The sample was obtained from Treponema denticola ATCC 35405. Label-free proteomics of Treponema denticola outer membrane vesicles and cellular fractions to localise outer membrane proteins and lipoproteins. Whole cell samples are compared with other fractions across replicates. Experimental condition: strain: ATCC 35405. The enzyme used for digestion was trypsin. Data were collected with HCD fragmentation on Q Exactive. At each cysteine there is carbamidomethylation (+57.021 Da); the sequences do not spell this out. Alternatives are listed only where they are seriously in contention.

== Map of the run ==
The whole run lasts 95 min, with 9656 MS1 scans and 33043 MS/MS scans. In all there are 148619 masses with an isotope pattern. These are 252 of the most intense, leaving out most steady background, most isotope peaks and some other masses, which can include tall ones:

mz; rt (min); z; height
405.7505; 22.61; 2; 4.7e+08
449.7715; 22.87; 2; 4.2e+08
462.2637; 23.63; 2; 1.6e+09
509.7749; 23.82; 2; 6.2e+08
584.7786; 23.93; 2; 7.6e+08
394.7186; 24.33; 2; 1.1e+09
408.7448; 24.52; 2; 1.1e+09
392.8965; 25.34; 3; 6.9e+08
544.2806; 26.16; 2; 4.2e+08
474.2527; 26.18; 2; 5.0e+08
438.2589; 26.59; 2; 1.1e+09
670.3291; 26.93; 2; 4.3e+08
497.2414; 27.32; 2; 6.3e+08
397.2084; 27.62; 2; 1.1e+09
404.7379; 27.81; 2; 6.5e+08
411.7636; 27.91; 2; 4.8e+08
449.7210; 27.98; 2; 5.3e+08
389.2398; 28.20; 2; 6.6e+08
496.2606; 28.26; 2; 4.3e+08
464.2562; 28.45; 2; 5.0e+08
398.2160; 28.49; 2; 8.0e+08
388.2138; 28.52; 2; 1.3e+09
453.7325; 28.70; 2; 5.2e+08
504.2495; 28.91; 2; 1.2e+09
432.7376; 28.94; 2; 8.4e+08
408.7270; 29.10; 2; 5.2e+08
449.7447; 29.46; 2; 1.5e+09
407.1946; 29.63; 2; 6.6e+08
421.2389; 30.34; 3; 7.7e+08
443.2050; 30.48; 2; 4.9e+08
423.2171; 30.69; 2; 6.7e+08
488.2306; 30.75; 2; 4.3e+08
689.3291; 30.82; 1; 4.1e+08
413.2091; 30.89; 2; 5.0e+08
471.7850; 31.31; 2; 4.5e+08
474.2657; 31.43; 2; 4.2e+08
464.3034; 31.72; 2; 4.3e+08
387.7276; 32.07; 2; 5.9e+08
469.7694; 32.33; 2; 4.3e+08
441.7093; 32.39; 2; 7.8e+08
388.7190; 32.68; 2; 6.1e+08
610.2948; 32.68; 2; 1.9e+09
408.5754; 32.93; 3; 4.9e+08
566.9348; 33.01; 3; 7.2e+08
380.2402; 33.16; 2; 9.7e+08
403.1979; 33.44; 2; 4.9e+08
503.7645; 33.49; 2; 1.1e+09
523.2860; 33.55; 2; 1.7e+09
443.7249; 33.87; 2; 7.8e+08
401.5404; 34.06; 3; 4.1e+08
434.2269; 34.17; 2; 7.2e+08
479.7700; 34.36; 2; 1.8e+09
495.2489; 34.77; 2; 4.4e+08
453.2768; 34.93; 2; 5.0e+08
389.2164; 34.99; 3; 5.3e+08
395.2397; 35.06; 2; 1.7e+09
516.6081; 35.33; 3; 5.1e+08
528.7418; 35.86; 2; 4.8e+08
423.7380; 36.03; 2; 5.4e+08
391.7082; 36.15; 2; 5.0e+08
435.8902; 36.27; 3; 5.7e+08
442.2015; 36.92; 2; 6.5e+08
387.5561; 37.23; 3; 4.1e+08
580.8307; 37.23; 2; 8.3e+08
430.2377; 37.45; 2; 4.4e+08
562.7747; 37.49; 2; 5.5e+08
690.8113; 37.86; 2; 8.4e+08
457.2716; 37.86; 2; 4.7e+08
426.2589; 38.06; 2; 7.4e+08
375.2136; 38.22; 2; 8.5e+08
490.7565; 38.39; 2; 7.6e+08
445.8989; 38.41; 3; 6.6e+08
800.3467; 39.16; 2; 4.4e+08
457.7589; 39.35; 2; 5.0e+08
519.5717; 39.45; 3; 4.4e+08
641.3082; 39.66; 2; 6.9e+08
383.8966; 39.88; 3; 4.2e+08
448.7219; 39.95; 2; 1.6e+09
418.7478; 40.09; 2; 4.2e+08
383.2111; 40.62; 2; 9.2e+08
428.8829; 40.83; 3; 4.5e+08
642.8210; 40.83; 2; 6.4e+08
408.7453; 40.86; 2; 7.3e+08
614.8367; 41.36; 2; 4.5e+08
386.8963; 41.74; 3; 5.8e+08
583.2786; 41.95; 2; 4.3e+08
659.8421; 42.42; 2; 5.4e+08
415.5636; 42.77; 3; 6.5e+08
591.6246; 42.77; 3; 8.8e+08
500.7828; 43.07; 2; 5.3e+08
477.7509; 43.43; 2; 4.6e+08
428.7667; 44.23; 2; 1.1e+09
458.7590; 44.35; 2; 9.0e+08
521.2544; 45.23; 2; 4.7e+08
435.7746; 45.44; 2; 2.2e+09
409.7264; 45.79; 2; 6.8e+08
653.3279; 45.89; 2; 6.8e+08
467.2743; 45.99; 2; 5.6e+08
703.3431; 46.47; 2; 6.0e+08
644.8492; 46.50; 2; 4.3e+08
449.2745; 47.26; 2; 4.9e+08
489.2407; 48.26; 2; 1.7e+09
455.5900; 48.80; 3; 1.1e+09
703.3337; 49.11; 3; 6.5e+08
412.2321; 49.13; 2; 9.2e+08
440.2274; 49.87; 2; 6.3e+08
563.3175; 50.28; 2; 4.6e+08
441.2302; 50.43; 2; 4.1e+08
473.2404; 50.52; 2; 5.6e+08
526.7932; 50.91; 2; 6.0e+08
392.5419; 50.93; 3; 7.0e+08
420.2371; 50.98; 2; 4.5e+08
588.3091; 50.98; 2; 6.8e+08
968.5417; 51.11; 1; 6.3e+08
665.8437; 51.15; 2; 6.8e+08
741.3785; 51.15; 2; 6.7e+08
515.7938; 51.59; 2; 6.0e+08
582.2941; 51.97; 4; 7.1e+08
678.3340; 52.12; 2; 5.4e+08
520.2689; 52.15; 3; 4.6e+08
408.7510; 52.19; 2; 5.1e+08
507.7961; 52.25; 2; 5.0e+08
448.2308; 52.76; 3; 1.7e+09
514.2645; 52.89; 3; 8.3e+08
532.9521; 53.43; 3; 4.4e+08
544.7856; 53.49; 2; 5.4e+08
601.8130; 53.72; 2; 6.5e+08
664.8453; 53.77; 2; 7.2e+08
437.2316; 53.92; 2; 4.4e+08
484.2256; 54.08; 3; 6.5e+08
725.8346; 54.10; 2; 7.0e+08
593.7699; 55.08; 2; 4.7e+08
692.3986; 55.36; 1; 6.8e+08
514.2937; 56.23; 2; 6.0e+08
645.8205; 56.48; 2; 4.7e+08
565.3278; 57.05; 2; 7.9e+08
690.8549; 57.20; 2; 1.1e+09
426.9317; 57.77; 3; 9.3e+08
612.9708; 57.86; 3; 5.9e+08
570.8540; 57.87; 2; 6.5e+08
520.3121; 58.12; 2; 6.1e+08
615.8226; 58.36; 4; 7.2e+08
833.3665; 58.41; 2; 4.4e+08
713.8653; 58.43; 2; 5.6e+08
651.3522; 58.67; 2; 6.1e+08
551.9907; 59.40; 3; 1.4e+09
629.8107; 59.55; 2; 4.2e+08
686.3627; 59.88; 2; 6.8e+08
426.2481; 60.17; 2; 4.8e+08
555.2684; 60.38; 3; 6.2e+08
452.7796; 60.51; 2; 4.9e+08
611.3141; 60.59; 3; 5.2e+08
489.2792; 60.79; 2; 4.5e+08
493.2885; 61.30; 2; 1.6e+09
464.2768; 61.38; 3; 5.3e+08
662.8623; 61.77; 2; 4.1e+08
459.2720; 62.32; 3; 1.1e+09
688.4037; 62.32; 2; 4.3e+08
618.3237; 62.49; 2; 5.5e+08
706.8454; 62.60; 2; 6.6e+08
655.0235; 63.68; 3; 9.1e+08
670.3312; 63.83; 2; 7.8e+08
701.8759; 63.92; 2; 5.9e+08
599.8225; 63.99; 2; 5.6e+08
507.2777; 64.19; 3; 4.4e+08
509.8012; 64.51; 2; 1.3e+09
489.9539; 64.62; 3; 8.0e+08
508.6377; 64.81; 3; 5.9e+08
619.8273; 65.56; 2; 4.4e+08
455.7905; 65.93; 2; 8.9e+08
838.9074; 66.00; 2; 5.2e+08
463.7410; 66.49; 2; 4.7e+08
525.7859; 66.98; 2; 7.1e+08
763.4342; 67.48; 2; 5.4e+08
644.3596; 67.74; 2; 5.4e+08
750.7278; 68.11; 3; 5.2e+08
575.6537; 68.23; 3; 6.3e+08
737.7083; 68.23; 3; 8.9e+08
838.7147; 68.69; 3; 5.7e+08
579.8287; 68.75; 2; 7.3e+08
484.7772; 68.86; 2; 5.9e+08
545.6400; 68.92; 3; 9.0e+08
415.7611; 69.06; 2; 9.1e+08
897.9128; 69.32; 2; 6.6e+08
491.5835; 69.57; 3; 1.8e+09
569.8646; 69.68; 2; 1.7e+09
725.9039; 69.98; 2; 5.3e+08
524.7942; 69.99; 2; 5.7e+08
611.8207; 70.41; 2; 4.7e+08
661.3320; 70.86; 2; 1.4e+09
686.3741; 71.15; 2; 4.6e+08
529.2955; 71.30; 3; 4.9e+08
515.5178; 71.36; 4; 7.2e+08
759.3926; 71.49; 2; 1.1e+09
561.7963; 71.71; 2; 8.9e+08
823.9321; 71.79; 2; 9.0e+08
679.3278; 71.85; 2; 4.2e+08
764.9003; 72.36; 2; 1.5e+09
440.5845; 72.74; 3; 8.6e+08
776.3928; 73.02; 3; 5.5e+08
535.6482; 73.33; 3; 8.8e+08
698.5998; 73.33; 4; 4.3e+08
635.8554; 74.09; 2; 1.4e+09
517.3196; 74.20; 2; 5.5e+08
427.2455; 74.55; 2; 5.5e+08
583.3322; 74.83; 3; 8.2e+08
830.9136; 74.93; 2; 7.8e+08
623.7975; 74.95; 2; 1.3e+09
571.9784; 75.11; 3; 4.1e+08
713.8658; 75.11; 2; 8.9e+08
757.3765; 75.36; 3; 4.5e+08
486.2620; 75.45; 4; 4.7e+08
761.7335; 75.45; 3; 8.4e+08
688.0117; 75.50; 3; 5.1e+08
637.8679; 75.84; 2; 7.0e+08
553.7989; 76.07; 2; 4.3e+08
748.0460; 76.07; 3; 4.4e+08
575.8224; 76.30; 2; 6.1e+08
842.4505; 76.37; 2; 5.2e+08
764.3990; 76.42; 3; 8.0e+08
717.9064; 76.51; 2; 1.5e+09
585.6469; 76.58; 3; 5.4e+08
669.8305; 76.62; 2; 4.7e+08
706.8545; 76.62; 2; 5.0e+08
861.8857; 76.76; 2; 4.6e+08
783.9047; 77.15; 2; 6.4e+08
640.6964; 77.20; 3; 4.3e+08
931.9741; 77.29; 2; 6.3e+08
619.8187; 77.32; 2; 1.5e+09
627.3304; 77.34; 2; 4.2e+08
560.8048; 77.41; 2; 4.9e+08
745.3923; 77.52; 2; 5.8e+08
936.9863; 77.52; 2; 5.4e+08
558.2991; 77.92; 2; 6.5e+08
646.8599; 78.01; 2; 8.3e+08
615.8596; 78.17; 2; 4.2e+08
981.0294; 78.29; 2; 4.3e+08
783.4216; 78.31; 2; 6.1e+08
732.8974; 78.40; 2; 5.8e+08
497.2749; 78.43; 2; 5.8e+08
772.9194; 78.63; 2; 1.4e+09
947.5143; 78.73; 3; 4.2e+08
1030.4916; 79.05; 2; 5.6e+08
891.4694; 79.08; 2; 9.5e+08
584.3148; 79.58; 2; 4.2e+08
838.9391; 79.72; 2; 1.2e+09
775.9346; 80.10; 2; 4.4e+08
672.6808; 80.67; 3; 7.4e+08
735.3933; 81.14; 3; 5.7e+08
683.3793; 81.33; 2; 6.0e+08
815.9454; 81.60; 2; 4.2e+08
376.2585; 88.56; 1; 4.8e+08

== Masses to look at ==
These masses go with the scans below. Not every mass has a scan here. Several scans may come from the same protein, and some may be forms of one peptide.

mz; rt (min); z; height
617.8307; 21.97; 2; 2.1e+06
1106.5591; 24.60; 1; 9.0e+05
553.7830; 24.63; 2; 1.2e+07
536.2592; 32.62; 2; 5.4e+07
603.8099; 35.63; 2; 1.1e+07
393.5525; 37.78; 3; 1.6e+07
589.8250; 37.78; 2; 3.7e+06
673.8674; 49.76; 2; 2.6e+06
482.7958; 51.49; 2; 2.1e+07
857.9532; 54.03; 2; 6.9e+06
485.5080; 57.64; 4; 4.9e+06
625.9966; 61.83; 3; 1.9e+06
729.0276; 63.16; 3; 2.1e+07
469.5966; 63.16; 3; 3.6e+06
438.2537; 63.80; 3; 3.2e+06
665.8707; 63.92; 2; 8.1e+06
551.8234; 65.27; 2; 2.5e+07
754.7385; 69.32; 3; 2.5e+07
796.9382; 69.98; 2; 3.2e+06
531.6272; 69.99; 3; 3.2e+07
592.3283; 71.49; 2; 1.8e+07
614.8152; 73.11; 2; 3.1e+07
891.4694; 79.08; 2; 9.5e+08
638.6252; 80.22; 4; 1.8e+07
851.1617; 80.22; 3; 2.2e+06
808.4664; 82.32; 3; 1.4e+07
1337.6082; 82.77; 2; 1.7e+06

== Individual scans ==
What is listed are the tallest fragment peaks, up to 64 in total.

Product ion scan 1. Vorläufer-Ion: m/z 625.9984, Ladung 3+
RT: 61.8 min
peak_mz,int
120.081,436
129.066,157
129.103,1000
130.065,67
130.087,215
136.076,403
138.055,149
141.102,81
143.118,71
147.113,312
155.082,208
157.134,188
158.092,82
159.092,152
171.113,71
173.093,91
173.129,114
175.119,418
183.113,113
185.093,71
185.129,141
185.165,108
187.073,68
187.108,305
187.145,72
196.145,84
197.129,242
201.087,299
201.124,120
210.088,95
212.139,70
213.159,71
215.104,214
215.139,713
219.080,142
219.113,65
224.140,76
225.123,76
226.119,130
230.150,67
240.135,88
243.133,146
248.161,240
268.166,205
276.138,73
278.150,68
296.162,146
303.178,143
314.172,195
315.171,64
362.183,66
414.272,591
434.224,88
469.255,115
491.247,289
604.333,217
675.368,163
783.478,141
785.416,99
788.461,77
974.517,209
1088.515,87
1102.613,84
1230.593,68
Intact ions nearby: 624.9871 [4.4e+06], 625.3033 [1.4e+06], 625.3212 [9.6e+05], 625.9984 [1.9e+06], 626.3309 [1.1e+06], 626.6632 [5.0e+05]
Peptide candidates:
1. EIAELAM(+15.99)KGELALGGETK - almost certain, 99%
Protein: Adenylate cyclase, putative (TDE_1986, Q73L79)
Matched peaks:
y1-H2O: 129.103
a2: 215.139
y1: 147.113
y5: 491.247
y2: 248.161
y6: 604.333
y1-NH3: 130.087
y10: 974.517
b3: 314.172
y7: 675.368
b2: 243.133
b3-H2O: 296.162
y4: 434.224
y11: 1102.613
y8: 788.461
b2-H2O: 225.123
y2-H2O: 230.150

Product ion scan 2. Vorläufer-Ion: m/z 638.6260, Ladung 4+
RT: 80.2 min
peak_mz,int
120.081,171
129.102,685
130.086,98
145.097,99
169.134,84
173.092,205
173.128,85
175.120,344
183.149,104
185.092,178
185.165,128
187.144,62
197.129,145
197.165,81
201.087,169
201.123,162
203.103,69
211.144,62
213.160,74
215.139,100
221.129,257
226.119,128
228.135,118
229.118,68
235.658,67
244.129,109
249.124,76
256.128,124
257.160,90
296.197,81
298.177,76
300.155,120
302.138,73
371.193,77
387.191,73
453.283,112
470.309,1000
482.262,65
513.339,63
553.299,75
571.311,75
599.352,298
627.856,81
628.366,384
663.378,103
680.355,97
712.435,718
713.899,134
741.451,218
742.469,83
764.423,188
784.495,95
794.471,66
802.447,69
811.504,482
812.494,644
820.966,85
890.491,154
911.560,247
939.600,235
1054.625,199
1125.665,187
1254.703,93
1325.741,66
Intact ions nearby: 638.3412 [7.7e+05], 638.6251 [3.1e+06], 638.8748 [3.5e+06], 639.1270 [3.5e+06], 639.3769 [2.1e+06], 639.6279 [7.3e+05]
Peptide candidates:
1. KISIADLAVLTTAEADKVLEPVVR - almost certain, 99%
Protein: Adenylate cyclase, putative (TDE_1986, Q73L79)
Matched peaks:
y4: 470.309
y6: 712.435
b8: 812.494
y7: 811.504
b6: 628.366
y1: 175.120
y5: 599.352
b9: 911.560
y8: 939.600
b7: 741.451
int TA: 173.092
y9: 1054.625
y14^2: 764.423
y10: 1125.665
int TT-H2O: 185.092
int AE: 201.087
int IS: 201.123
int PV: 197.129
int VL-CO: 185.165
int IAD: 300.155
y4-NH3: 453.283
int DK: 244.129
y12^2: 663.378
int LT: 215.139
int TA-CO: 145.097
a8: 784.495
y11: 1254.703
y2-NH3: 257.160
y15^2: 820.966
int IS-CO: 173.128
int PV-CO: 169.134
int PVV: 296.197
y11^2: 627.856
int ADLA: 371.193
int VL: 213.160
int SIAD: 387.191
int TT: 203.103
int DL: 229.118
y4^2: 235.658
b8-H2O: 794.471
y12: 1325.741
b5: 513.339
int LT-CO: 187.144

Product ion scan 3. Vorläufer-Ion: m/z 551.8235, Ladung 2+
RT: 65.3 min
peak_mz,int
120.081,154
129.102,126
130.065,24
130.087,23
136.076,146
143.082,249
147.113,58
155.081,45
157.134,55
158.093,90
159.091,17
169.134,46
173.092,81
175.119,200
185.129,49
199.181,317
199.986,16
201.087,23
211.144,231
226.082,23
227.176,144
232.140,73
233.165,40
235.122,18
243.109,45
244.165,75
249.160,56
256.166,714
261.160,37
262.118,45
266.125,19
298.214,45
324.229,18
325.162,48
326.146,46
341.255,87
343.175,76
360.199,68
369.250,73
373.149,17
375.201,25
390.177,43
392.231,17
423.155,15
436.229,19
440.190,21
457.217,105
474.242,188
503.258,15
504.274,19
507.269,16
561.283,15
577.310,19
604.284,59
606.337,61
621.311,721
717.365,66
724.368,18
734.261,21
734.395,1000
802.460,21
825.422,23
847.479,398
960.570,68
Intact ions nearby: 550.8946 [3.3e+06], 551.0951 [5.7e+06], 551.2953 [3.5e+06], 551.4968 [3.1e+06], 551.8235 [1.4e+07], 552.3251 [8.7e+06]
Peptide candidates:
1. AALIIFNQGR - almost certain, 99%
Protein: Adenylate cyclase, putative (TDE_1986, Q73L79)
Matched peaks:
y6: 734.395
y5: 621.311
b3: 256.166
y7: 847.479
int LI-CO: 199.181
b2: 143.082
y1: 175.119
y4: 474.242
Imm-F: 120.081
int LI: 227.176
y4-NH3: 457.217
y1-NH3: 158.093
a4: 341.255
y3-NH3: 343.175
b4: 369.250
y2: 232.140
y8: 960.570
y3: 360.199
y6-NH3: 717.365
y5-NH3: 604.284
int AL-CO: 157.134
int AL: 185.129
int NQ: 243.109
int ALI: 298.214
int FN: 262.118
int FNQ: 390.177
int IF-CO: 233.165
int IF: 261.160
int IFN: 375.201
int IFNQ: 503.258

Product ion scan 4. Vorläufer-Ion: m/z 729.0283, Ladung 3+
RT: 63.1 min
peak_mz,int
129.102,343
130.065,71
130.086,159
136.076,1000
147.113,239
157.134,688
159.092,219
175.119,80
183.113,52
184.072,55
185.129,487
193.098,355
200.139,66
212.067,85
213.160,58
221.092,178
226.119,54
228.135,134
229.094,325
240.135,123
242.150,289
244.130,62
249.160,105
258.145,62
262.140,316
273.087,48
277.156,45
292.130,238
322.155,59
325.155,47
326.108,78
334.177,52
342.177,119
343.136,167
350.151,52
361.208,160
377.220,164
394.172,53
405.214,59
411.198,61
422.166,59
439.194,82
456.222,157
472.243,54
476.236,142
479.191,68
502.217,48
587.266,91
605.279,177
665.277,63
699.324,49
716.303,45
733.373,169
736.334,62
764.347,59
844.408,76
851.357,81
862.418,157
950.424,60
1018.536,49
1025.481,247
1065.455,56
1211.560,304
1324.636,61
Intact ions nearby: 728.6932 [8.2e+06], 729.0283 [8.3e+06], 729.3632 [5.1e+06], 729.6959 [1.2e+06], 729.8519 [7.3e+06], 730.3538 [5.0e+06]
Peptide candidates: not identified

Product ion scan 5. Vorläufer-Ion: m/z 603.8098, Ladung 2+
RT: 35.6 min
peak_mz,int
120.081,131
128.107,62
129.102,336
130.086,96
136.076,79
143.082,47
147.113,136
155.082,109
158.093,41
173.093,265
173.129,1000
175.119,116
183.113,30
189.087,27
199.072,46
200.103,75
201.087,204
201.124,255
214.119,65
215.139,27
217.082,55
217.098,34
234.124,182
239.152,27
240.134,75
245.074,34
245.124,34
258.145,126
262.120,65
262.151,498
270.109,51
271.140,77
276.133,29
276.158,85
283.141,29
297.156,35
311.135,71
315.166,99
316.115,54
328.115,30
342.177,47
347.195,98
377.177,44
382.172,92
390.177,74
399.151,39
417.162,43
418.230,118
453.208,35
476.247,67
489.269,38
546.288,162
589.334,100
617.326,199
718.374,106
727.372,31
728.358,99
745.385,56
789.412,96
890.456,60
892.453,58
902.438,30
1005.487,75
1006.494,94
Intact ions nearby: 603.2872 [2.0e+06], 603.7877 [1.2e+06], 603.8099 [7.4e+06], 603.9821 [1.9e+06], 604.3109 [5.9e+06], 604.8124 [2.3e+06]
Peptide candidates:
1. TVNFQAGAAAEK - almost certain, 99%
Protein: Adenylate cyclase, putative (TDE_1986, Q73L79)
Matched peaks:
a2: 173.129
y1-H2O: 129.102
int AE-CO: 173.093
b2: 201.124
int AE: 201.087
y7: 617.326
int NF-CO: 234.124
y6: 546.288
y1: 147.113
Imm-F: 120.081
y2-H2O: 258.145
y4: 418.230
y8-NH3: 728.358
b3: 315.166
y3: 347.195
y1-NH3: 130.086
y10: 1006.494
y2: 276.158
int AGAA: 271.140
int QA: 200.103
int NFQ: 390.177
int NF: 262.120
int VN: 214.119
y9: 892.453
y8: 745.385
int AA: 143.082
y5: 489.269
b3-H2O: 297.156
y8-H2O: 727.372
b2-H2O: 183.113
int FQ: 276.133

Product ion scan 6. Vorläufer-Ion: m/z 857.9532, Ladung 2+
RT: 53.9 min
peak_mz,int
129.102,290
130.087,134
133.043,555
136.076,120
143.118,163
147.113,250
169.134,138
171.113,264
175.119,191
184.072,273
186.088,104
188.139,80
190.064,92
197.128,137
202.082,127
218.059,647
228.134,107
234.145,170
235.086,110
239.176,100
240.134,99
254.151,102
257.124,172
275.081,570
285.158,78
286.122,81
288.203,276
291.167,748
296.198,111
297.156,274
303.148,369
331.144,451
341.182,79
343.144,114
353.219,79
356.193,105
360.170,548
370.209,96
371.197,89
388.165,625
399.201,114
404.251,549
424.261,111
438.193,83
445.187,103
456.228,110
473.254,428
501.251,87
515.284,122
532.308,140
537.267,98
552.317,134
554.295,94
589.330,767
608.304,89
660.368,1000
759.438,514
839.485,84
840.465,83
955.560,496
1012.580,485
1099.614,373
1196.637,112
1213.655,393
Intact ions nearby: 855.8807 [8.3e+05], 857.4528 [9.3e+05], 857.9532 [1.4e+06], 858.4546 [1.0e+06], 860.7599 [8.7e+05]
Peptide candidates:
1. IGCGINSGPVVAGQIGSK as its M+1 isotope - almost certain, 99%
Protein: Adenylate cyclase, putative (TDE_1986, Q73L79)
Matched peaks:
y7: 660.368
y6: 589.330
y3: 291.167
int GC: 218.059
b4: 388.165
int GCG: 275.081
Imm-C(cam): 133.043
y4: 404.251
a4: 360.170
y8: 759.438
y10: 955.560
y11: 1012.580
b3: 331.144
a5: 473.254
y13: 1213.655
y12: 1099.614
a3: 303.148
y1-H2O: 129.102
int NS-H2O: 184.072
b2: 171.113
y1: 147.113
int AGQ: 257.124
y2: 234.145
a2: 143.118
y5: 532.308
int PV-CO: 169.134
int PV: 197.128
y1-NH3: 130.087
int PVVAGQ: 552.317
int NS: 202.082
y5-NH3: 515.284
y13-NH3: 1196.637
int PVV: 296.198
int IN: 228.134
int VAGQ: 356.193
int GQ: 186.088
int CGIN: 445.187
int GPV: 254.151
int AGQI: 370.209
int GC-CO: 190.064
b5: 501.251
int GPVV: 353.219
int SGPV: 341.182
int GIN: 285.158

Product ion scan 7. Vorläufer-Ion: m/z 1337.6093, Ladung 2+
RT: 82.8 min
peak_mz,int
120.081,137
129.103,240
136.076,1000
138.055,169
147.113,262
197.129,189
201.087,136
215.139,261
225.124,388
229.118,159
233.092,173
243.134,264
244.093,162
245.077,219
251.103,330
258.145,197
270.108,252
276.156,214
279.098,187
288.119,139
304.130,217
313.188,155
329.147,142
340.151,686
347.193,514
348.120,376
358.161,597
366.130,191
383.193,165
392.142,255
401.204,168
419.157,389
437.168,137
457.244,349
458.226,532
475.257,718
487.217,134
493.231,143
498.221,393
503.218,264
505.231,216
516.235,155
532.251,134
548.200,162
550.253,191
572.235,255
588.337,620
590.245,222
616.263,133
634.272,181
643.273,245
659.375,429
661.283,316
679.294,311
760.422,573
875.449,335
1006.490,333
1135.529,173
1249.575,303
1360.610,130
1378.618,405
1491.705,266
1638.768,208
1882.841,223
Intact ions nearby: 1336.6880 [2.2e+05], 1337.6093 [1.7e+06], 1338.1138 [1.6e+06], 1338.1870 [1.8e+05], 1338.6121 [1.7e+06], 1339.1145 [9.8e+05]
Peptide candidates:
1. ELDYSAIDEFIENEMDTAIQAEK - almost certain, 99%
Protein: Adenylate cyclase, putative (TDE_1986, Q73L79)
Matched peaks:
Imm-Y: 136.076
y4: 475.257
b3-H2O: 340.151
y5: 588.337
b3: 358.161
y7: 760.422
y4-NH3: 458.226
y3: 347.193
y6: 659.375
y12: 1378.618
int MDTA: 419.157
b2-H2O: 225.124
int DYS-H2O: 348.120
y4-H2O: 457.244
y8: 875.449
y9: 1006.490
int YS: 251.103
b6-H2O: 661.283
b6: 679.294
y11: 1249.575
y13: 1491.705
b4-H2O: 503.218
b2: 243.134
y1: 147.113
a2: 215.139
int DTA-H2O: 270.108
y1-H2O: 129.103
y16: 1882.841
b5-H2O: 590.245
int DE: 245.077
int IDEF: 505.231
y2: 276.156
y14: 1638.768
y2-H2O: 258.145
int DYS: 366.130
int DY: 279.098
y10: 1135.529
int YS-H2O: 233.092
int DTAI: 401.204
int EN: 244.093
int LD: 229.118
int AIQ: 313.188
int QAE: 329.147
int DTA: 288.119
Imm-F: 120.081
int DYSA: 437.168
int AE: 201.087
y12-H2O: 1360.610

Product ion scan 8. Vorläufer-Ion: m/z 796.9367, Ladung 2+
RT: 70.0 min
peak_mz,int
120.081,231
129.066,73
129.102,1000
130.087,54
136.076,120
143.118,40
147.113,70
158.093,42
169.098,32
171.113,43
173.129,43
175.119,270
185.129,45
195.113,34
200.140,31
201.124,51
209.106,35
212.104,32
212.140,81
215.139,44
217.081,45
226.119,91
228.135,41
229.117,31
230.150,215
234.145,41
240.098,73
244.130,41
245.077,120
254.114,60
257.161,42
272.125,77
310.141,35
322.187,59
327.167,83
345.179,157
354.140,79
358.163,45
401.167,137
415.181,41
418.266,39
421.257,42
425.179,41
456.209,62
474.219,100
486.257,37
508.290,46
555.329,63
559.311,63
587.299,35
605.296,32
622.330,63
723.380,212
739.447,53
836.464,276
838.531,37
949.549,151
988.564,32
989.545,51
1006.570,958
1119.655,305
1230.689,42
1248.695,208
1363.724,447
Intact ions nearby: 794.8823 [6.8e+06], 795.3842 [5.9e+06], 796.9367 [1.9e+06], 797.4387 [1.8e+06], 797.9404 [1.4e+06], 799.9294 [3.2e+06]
Peptide candidates:
1. TKDEIGLLTNSFVR - almost certain, 99%
Protein: Adenylate cyclase, putative (TDE_1986, Q73L79)
Matched peaks:
y9: 1006.570
y12: 1363.724
y10: 1119.655
y7: 836.464
y1: 175.119
Imm-F: 120.081
b2: 230.150
y6: 723.380
y11: 1248.695
b3: 345.179
y8: 949.549
int DE: 245.077
b4: 474.219
b3-H2O: 327.167
b2-H2O: 212.140
a5: 559.311
y5: 622.330
b4-H2O: 456.209
y9-NH3: 989.545
y4: 508.290
int DEI: 358.163
int DE-CO: 217.081
int LT: 215.139
int IG: 171.113
y3: 421.257
y11-H2O: 1230.689
y2-NH3: 257.161
y1-NH3: 158.093
int KD: 244.130
int DEIG: 415.181
int IG-CO: 143.118
int KDEI: 486.257
b5: 587.299
y9-H2O: 988.564

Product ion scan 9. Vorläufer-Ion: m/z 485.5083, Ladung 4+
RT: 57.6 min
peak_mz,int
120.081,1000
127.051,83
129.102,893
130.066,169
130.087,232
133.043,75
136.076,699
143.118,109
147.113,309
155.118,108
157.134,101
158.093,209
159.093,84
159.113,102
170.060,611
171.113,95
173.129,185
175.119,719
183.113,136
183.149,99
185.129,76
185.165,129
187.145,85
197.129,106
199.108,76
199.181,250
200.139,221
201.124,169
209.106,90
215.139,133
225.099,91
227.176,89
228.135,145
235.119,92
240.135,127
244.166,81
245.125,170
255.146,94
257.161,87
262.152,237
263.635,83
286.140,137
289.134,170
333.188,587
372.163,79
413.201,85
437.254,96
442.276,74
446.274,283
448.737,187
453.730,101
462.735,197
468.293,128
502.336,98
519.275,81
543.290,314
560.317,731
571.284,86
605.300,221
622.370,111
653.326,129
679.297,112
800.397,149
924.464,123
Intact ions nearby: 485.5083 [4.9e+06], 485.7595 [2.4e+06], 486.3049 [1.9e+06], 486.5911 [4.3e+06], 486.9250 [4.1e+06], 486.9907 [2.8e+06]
Peptide candidates:
1. KRM(+15.99)EYTVIGDAVNLASR - almost certain, 99%
Protein: Adenylate cyclase, putative (TDE_1986, Q73L79)
Matched peaks:
y5: 560.317
y1: 175.119
Imm-Y: 136.076
y3: 333.188
y5-NH3: 543.290
y4: 446.274
y2: 262.152
b10^2: 605.300
y1-NH3: 158.093
b7^2: 462.735
y2-NH3: 245.125
int IGD: 286.140
b7: 924.464
b7-H2O^2: 453.730
b6^2: 413.201
b8^2: 519.275

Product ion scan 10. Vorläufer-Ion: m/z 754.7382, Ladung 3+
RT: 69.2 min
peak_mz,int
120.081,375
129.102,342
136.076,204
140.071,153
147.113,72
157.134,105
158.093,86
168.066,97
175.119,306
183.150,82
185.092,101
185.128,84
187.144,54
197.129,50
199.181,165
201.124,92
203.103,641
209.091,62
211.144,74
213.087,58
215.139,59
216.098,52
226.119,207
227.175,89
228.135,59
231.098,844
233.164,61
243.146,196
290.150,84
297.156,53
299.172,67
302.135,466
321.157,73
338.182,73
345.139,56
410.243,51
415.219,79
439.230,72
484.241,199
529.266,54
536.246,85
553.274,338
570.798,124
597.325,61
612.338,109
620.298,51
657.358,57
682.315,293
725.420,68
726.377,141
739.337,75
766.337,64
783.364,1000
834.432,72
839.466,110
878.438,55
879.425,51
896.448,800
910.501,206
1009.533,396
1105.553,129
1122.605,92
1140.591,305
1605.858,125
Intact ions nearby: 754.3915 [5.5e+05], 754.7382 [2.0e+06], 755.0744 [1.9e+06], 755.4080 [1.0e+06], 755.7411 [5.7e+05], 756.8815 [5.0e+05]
Peptide candidates:
1. TEALNKPLGTDILITENTYR - almost certain, 99%
Protein: Adenylate cyclase, putative (TDE_1986, Q73L79)
Matched peaks:
y6: 783.364
b2: 231.098
y7: 896.448
a2: 203.103
b3: 302.135
y8: 1009.533
y4: 553.274
y1: 175.119
b11: 1140.591
y5: 682.315
Imm-Y: 136.076
int PLGTD: 484.241
int NK: 243.146
int IL-CO: 199.181
y14: 1605.858
b11^2: 570.798
int AL-CO: 157.134
int IL: 227.175
y1-NH3: 158.093
y4-NH3: 536.246
int AL: 185.128
int PL-CO: 183.150
b4: 415.219
int PL: 211.144
y2: 338.182
y2-NH3: 321.157
y3: 439.230
int ALN: 299.172
y6-NH3: 766.337
int PLGTDI: 597.325
int LN: 228.135
int IT: 215.139
b2-H2O: 213.087
b6: 657.358
int TEN: 345.139
y7-H2O: 878.438
b5: 529.266
int IT-CO: 187.144
int NT: 216.098
y7-NH3: 879.425
int IT-H2O: 197.129

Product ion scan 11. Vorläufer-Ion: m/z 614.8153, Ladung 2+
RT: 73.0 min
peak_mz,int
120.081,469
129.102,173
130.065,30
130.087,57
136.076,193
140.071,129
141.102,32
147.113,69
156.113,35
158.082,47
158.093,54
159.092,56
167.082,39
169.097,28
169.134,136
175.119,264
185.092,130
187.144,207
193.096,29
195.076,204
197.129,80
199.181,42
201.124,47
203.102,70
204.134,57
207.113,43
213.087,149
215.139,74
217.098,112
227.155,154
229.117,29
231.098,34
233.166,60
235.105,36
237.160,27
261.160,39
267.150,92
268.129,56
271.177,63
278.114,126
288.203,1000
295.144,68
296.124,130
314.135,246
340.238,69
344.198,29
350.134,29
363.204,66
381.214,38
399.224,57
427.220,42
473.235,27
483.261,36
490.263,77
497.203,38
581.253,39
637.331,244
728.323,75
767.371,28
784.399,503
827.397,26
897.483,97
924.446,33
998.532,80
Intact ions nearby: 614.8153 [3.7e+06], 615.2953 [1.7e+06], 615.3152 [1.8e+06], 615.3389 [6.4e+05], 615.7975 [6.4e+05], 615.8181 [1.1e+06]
Peptide candidates:
1. ETTIFFSDIR - almost certain, 99%
Protein: Adenylate cyclase, putative (TDE_1986, Q73L79)
Matched peaks:
y2: 288.203
y6: 784.399
Imm-F: 120.081
y1: 175.119
b3-H2O: 314.135
y5: 637.331
int TI-CO: 187.144
b2-H2O: 213.087
y7: 897.483
int FF-CO: 267.150
int TI-H2O: 197.129
y8: 998.532
y4: 490.263
int TI: 215.139
a2: 203.102
int FF: 295.144
y2-NH3: 271.177
int IF-CO: 233.166
y1-NH3: 158.093
int DI-CO: 201.124
b4-H2O: 427.220
int IF: 261.160
int FFSD: 497.203
b2: 231.098
int FSD: 350.134
int DI: 229.117
y6-NH3: 767.371
y4-NH3: 473.235

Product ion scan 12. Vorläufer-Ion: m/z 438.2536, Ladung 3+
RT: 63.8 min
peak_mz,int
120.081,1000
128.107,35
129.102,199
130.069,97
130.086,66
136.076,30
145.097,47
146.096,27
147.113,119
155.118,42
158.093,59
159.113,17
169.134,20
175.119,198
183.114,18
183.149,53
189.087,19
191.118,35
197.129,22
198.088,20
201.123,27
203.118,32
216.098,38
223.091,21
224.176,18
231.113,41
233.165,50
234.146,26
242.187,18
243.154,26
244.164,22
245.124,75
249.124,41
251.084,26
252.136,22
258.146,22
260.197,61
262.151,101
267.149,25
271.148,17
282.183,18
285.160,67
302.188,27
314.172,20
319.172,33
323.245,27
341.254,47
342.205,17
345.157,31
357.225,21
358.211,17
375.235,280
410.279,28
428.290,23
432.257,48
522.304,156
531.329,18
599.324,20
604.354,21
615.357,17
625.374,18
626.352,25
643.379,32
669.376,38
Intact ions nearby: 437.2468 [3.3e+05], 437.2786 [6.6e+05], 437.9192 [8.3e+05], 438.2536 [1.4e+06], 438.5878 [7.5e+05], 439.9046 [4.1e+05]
Peptide candidates:
1. KLVSTNFFLSR as its M+1 isotope - almost certain, 99%
Protein: Adenylate cyclase, putative (TDE_1986, Q73L79)
Matched peaks:
Imm-F: 120.081
y3: 375.235
y1: 175.119
y4: 522.304
y2: 262.151
y2-NH3: 245.124
y1-NH3: 158.093
b3: 341.254
int TN: 216.098
y5: 669.376
b6: 643.379
b4-H2O: 410.279
int LS: 201.123
b3-H2O: 323.245
b6-NH3: 626.352
b4: 428.290
y3-H2O: 357.225
int TN-H2O: 198.088
int ST: 189.087
int LS-H2O: 183.114
b2: 242.187
b6-H2O: 625.374
b2-H2O: 224.176
y3-NH3: 358.211

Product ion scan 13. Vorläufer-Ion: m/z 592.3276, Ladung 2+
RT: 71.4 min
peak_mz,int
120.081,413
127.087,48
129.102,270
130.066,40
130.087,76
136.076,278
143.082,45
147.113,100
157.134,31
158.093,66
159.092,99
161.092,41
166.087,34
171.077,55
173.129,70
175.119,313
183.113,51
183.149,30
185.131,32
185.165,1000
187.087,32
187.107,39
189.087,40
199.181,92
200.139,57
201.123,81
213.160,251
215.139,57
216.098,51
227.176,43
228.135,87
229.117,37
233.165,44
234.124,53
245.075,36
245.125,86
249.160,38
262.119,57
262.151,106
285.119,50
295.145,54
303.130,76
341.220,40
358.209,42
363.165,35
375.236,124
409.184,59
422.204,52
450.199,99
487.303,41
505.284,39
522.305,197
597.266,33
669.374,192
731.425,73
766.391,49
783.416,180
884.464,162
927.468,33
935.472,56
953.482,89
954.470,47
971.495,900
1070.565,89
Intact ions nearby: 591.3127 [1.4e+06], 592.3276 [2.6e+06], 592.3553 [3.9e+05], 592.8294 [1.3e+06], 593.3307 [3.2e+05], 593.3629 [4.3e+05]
Peptide candidates:
1. LVSTNFFLSR - almost certain, 99%
Protein: Adenylate cyclase, putative (TDE_1986, Q73L79)
Matched peaks:
a2: 185.165
y8: 971.495
Imm-F: 120.081
y1: 175.119
b2: 213.160
y4: 522.305
y5: 669.374
y6: 783.416
y7: 884.464
y3: 375.236
y2: 262.151
int STNF: 450.199
y9: 1070.565
y8-H2O: 953.482
y2-NH3: 245.125
int LS: 201.123
int STN: 303.130
int LS-CO: 173.129
y1-NH3: 158.093
int NF: 262.119
int ST-H2O: 171.077
int FF: 295.145
int NF-CO: 234.124
int LS-H2O: 183.113
int TN: 216.098
int STN-H2O: 285.119
y6-NH3: 766.391
y8-NH3: 954.470
y3-NH3: 358.209
int ST-CO: 161.092
int ST: 189.087
int VS: 187.107
int TNF: 363.165

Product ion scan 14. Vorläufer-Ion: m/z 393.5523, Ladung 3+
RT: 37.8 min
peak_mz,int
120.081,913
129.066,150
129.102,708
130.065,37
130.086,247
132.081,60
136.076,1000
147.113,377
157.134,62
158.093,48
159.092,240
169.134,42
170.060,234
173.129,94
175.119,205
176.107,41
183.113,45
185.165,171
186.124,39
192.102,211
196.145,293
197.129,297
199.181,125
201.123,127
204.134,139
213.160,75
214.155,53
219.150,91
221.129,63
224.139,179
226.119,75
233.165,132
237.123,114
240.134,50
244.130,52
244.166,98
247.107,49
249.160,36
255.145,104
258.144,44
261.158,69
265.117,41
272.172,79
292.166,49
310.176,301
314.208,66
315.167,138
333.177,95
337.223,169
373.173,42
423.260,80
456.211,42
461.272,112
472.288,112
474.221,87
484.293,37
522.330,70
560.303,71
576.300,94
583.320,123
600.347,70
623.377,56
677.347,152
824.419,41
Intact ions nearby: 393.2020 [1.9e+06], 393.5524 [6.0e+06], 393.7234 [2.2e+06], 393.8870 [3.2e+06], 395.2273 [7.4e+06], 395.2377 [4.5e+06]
Peptide candidates:
1. QILFTDKEGK - almost certain, 99%
Protein: Adenylate cyclase, putative (TDE_1986, Q73L79)
Matched peaks:
Imm-F: 120.081
y1-H2O: 129.102
y1: 147.113
y1-NH3: 130.086
b2-H2O: 224.139
b3-H2O: 337.223
y6: 677.347
y2: 204.134
y3-H2O: 315.167
y4: 461.272
y3: 333.177
y5: 576.300
int TDKE: 474.221
a2: 214.155
int DKE: 373.173
y7: 824.419
y2-H2O: 186.124
b4-H2O: 484.293

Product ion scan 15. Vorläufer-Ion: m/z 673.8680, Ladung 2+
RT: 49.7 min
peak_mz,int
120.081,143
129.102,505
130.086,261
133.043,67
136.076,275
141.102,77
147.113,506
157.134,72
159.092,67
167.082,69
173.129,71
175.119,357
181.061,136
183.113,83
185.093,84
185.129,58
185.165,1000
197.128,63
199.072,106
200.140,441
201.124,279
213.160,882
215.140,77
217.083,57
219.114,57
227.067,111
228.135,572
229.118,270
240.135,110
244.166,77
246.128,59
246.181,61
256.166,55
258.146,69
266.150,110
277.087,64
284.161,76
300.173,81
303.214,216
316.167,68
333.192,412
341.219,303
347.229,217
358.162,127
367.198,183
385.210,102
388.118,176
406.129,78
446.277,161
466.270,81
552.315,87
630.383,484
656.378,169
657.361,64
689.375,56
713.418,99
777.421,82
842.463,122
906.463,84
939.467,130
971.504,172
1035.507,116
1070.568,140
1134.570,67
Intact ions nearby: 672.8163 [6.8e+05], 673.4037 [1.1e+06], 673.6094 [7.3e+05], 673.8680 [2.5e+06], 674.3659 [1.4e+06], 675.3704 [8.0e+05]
Peptide candidates:
1. VLVEEM(+15.99)PSVTVK - almost certain, 99%
Protein: Adenylate cyclase, putative (TDE_1986, Q73L79)
Matched peaks:
a2: 185.165
b2: 213.160
y1: 147.113
y1-H2O: 129.102
y6: 630.383
y1-NH3: 130.086
y3: 347.229
int EEM(+15.99)-H2O: 388.118
y9-CH4SO: 971.504
y10-CH4SO: 1070.568
int VEE: 358.162
y8-CH4SO: 842.463
y9: 1035.507
int PSV-H2O: 266.150
int PSVT: 385.210
y7-CH4SO: 713.418
y8: 906.463
y7: 777.421
int EEM(+15.99): 406.129
int PSV: 284.161
y10: 1134.570
y2: 246.181

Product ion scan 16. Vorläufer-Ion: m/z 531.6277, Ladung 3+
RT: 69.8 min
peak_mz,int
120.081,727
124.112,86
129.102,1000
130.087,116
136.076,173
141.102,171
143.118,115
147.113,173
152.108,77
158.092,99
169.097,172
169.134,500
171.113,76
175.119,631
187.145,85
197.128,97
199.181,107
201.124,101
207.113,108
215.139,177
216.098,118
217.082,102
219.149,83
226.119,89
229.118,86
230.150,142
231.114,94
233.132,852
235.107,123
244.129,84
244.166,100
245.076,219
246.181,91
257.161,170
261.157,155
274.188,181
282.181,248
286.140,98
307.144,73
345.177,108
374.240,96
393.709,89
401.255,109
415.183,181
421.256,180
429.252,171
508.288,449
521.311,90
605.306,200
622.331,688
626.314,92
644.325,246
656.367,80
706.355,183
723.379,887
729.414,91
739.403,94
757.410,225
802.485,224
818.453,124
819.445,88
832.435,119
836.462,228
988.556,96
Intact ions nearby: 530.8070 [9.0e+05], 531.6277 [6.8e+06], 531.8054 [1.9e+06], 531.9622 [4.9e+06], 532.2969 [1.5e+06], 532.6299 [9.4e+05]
The same neutral mass as scan 8, at another charge and at about the same time. Shared peaks include that scan's b2, b3, y1, y3, y4, y5, y6 and y7.
Peptide candidates:
1. TKDEIGLLTNSFVR - almost certain, 99%
Protein: Adenylate cyclase, putative (TDE_1986, Q73L79)
Matched peaks:
y6: 723.379
Imm-F: 120.081
y5: 622.331
y1: 175.119
y4: 508.288
b6: 644.325
y7: 836.462
b7: 757.410
int DE: 245.076
y5-NH3: 605.306
y6-NH3: 706.355
int DEIG: 415.183
y2: 274.188
y3: 421.256
int LT: 215.139
y2-NH3: 257.161
b2: 230.150
y7-H2O: 818.453
int SF: 235.107
int TN: 216.098
int IG-CO: 143.118
int SF-CO: 207.113
b3: 345.177
int DE-CO: 217.082
y1-NH3: 158.092
int LT-H2O: 197.128
y9-H2O: 988.556
b7-H2O: 739.403
b6-H2O: 626.314
a7: 729.414
int LT-CO: 187.145
int KD: 244.129
int IG: 171.113

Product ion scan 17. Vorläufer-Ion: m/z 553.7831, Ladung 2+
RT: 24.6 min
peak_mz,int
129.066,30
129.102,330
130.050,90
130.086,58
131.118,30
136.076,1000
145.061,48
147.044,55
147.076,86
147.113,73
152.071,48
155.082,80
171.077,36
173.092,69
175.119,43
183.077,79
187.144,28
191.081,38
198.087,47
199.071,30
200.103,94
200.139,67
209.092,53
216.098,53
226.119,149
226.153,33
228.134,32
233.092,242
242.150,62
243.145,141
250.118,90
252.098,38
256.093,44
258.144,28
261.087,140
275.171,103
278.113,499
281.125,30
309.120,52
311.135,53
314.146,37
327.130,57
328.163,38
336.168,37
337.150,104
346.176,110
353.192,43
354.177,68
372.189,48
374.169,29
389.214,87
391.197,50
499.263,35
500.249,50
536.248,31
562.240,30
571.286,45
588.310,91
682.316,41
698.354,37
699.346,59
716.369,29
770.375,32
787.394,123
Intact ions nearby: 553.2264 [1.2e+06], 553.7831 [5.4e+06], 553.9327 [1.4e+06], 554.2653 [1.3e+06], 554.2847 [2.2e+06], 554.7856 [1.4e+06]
Peptide candidates:
1. YNIQAQNKQ - almost certain, 99%
Protein: Adenylate cyclase, putative (TDE_1986, Q73L79)
Matched peaks:
Imm-Y: 136.076
b2: 278.113
int NK: 243.145
b2-NH3: 261.087
y2: 275.171
int QA: 200.103
y5: 588.310
y1-NH3: 130.050
a2: 250.118
y3: 389.214
y1: 147.076
int NI-CO: 200.139
int IQ: 242.150
y6-NH3: 699.346
b3: 391.197
y4-NH3: 500.249
y3-NH3: 372.189
y5-NH3: 571.286
int QAQ: 328.163
int AQN: 314.146
y4-H2O: 499.263
int NI: 228.134
y1-H2O: 129.066
y6: 716.369
b3-NH3: 374.169
y2-NH3: 258.144

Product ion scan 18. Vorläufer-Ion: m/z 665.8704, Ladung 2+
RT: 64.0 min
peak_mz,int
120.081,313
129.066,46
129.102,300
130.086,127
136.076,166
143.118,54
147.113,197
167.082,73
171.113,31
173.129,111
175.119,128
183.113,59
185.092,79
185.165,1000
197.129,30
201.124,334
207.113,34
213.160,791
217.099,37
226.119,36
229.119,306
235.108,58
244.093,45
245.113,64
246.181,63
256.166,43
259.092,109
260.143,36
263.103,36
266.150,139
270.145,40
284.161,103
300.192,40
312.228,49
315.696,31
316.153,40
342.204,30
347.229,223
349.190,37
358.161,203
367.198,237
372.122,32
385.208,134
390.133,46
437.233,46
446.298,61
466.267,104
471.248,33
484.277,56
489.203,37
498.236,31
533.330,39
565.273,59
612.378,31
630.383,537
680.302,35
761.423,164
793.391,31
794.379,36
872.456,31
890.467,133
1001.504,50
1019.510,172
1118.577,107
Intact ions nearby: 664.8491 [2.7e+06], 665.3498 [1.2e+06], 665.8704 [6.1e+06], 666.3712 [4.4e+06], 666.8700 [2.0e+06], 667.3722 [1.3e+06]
Relative to scan 15, the neutral mass is about 16.00 Da lighter. Shared peaks include that scan's b2, y1, y2, y3 and y6. Moved by the same mass: scan 15's y7 to 761.423, y8 to 890.467, y9 to 1019.510, y10 to 1118.577.
Peptide candidates:
1. VLVEEMPSVTVK - almost certain, 99%
Protein: Adenylate cyclase, putative (TDE_1986, Q73L79)
Matched peaks:
a2: 185.165
b2: 213.160
y6: 630.383
int VE: 229.119
y1-H2O: 129.102
y3: 347.229
int VEE: 358.161
y1: 147.113
y9: 1019.510
y7: 761.423
int PSV-H2O: 266.150
int PSVT: 385.208
y8: 890.467
y1-NH3: 130.086
int EE: 259.092
y10: 1118.577
int PSV: 284.161
int PS: 185.092
int PS-H2O: 167.082
y2: 246.181
y4: 446.298
int PSVTV: 484.277
y9-H2O: 1001.504
b3: 312.228
int EEM: 390.133
int VTV: 300.192
y5: 533.330
int VEEM: 489.203
int LVEE: 471.248
int EEM-H2O: 372.122
y8-H2O: 872.456
y6^2: 315.696
y6-H2O: 612.378
int LVE: 342.204
Looks chimeric with: LSDLIDEGNDKLDFNER (3+), giving y1 175.119, b2 201.124, b3 316.153, y4 565.273, y5 680.302, y6 793.391

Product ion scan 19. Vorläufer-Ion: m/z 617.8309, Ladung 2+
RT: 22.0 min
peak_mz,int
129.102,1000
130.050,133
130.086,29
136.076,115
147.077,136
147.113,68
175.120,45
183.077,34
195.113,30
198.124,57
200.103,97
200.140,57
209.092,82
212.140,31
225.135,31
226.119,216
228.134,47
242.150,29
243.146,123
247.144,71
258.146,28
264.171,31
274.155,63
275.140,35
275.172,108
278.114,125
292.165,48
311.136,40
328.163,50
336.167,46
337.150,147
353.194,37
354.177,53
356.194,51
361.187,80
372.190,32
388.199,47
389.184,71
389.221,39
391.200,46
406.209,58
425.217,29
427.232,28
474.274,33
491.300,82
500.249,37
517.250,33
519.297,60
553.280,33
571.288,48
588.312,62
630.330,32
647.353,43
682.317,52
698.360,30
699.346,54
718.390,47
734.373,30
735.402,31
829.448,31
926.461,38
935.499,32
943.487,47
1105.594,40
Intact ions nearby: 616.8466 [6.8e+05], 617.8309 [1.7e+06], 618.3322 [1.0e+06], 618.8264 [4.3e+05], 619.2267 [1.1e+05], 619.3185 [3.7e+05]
Compared with scan 17, this peptide measures about 128.10 Da heavier. Shared peaks include scan 17's y1, y2, y3 and y5. Shifted by that mass: that scan's b2 to 406.209 (b3 here), b3 to 519.297 (b4 here).
Peptide candidates:
1. KYNIQAQNKQ - almost certain, 99%
Protein: Adenylate cyclase, putative (TDE_1986, Q73L79)
Matched peaks:
y1: 147.077
y1-NH3: 130.050
Imm-Y: 136.076
y2: 275.172
a4: 491.300
b3-NH3: 389.184
b2-H2O: 274.155
y5: 588.312
b4: 519.297
b3: 406.209
y6-NH3: 699.346
int NIQ: 356.194
int QAQ: 328.163
b2: 292.165
y5-NH3: 571.288
b3-H2O: 388.199
y8: 943.487
b6: 718.390
int YNI: 391.200
b5: 647.353
y3: 389.221
y8-NH3: 926.461
y4-NH3: 500.249
b2-NH3: 275.140
b5-NH3: 630.330
y3-NH3: 372.190
y7: 829.448
a2: 264.171
int NIQA: 427.232
y2-NH3: 258.146

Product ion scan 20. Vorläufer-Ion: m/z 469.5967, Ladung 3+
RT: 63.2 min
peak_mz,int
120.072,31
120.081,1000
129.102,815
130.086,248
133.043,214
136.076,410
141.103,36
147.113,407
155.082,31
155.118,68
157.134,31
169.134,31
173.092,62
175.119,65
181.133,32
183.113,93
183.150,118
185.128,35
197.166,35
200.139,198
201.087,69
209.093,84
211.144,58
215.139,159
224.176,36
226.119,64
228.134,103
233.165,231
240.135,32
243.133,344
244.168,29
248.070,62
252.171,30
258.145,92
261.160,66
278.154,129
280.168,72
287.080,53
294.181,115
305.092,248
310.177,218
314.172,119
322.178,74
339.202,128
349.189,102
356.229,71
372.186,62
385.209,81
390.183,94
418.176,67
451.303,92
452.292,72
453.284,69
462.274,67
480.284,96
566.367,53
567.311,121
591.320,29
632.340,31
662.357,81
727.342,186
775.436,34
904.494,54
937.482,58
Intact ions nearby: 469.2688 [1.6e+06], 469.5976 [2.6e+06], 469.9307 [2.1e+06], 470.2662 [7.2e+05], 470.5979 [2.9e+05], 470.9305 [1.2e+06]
Peptide candidates:
1. FINKEIAELAMK - almost certain, 99%
Protein: Adenylate cyclase, putative (TDE_1986, Q73L79)
Matched peaks:
Imm-F: 120.081
y1-H2O: 129.102
y1: 147.113
y1-NH3: 130.086
a2: 233.165
y2: 278.154
int EIA: 314.172
y3: 349.189
y6: 662.357
int AELA: 385.209
int INK: 356.229
y4: 462.274
b2: 261.160
int NKE: 372.186
y8: 904.494
y7: 775.436
b5: 632.340
y5: 591.320

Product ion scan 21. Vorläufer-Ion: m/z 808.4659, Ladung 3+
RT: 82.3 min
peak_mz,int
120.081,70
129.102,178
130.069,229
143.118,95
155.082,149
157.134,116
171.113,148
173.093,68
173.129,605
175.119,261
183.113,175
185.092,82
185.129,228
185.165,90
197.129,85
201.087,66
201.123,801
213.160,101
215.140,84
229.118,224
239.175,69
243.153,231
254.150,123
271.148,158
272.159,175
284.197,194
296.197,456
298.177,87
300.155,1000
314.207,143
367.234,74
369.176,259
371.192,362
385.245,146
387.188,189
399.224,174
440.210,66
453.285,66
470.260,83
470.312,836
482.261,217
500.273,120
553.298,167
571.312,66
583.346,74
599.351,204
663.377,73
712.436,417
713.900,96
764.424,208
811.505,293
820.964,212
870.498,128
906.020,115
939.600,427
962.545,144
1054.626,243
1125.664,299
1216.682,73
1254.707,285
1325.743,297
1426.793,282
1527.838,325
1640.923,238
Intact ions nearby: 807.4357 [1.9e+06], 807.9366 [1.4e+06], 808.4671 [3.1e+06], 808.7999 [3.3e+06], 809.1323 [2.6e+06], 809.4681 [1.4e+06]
Relative to scan 2, this peptide measures about 128.10 Da lighter. Recurring here: scan 2's y8, y9, y10, y11, y12, y12^2, y14^2 and y15^2. Shifted by that mass: that scan's b5 to 385.245 (b4 here), b6 to 500.273 (b5 here).
Peptide candidates:
1. ISIADLAVLTTAEADKVLEPVVR - almost certain, 99%
Protein: Adenylate cyclase, putative (TDE_1986, Q73L79)
Matched peaks:
int IAD: 300.155
y4: 470.312
b2: 201.123
a2: 173.129
b3-H2O: 296.197
y8: 939.600
y6: 712.436
int ADLA: 371.192
y14: 1527.838
y10: 1125.664
y12: 1325.743
y7: 811.505
y11: 1254.707
y13: 1426.793
y1: 175.119
y9: 1054.626
y15: 1640.923
int IA: 185.129
int DL: 229.118
b5-H2O: 482.261
y15^2: 820.964
y14^2: 764.424
y5: 599.351
int LAV: 284.197
int SIAD: 387.188
b2-H2O: 183.113
int SIA: 272.159
int DLAV: 399.224
int TA-H2O: 155.082
int AV: 171.113
b4: 385.245
b3: 314.207
y16^2: 870.498
int SIA-H2O: 254.150
b5: 500.273
int IA-CO: 157.134
y17^2: 906.020
int VL: 213.160
y13^2: 713.900
int AV-CO: 143.118
int VL-CO: 185.165
int PV: 197.129
int LT: 215.140
b4-H2O: 367.234
y12^2: 663.377
int TA: 173.093
y4-NH3: 453.285
int AE: 201.087

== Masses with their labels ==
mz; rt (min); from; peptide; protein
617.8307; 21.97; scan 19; KYNIQAQNKQ; Adenylate cyclase, putative (Q73L79)
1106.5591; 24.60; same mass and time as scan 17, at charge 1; YNIQAQNKQ; Adenylate cyclase, putative (Q73L79)
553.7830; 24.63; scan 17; YNIQAQNKQ; Adenylate cyclase, putative (Q73L79)
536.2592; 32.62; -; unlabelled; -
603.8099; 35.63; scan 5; TVNFQAGAAAEK; Adenylate cyclase, putative (Q73L79)
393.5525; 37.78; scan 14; QILFTDKEGK; Adenylate cyclase, putative (Q73L79)
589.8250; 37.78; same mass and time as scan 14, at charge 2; QILFTDKEGK; Adenylate cyclase, putative (Q73L79)
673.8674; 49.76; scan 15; VLVEEM(+15.99)PSVTVK; Adenylate cyclase, putative (Q73L79)
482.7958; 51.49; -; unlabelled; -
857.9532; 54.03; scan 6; IGCGINSGPVVAGQIGSK as its M+1 isotope; Adenylate cyclase, putative (Q73L79)
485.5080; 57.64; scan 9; KRM(+15.99)EYTVIGDAVNLASR; Adenylate cyclase, putative (Q73L79)
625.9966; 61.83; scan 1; EIAELAM(+15.99)KGELALGGETK; Adenylate cyclase, putative (Q73L79)
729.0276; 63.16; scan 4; unlabelled; -
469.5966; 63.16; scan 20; FINKEIAELAMK; Adenylate cyclase, putative (Q73L79)
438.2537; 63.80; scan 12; KLVSTNFFLSR as its M+1 isotope; Adenylate cyclase, putative (Q73L79)
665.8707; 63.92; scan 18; VLVEEMPSVTVK; Adenylate cyclase, putative (Q73L79)
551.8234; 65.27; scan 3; AALIIFNQGR; Adenylate cyclase, putative (Q73L79)
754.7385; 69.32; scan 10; TEALNKPLGTDILITENTYR; Adenylate cyclase, putative (Q73L79)
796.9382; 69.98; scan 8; TKDEIGLLTNSFVR; Adenylate cyclase, putative (Q73L79)
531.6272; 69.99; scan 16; TKDEIGLLTNSFVR; Adenylate cyclase, putative (Q73L79)
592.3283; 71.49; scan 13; LVSTNFFLSR; Adenylate cyclase, putative (Q73L79)
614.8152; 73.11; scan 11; ETTIFFSDIR; Adenylate cyclase, putative (Q73L79)
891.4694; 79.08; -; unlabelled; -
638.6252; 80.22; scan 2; KISIADLAVLTTAEADKVLEPVVR; Adenylate cyclase, putative (Q73L79)
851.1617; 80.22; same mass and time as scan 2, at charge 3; KISIADLAVLTTAEADKVLEPVVR; Adenylate cyclase, putative (Q73L79)
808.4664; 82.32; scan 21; ISIADLAVLTTAEADKVLEPVVR; Adenylate cyclase, putative (Q73L79)
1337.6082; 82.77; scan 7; ELDYSAIDEFIENEMDTAIQAEK; Adenylate cyclase, putative (Q73L79)

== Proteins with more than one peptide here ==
- Scans 1, 2, 3, 5, 6, 7, 8, 9, 10, 11, 12, 13, 14, 15, 16, 17, 18, 19, 20 and 21: 18 peptides of Adenylate cyclase, putative (TDE_1986, Q73L79). These scans cover residues 56-67, 124-157, 252-261, 269-292, 346-359, 377-408, 481-490, 500-554, 560-571 and 627-636 of its 636 residues.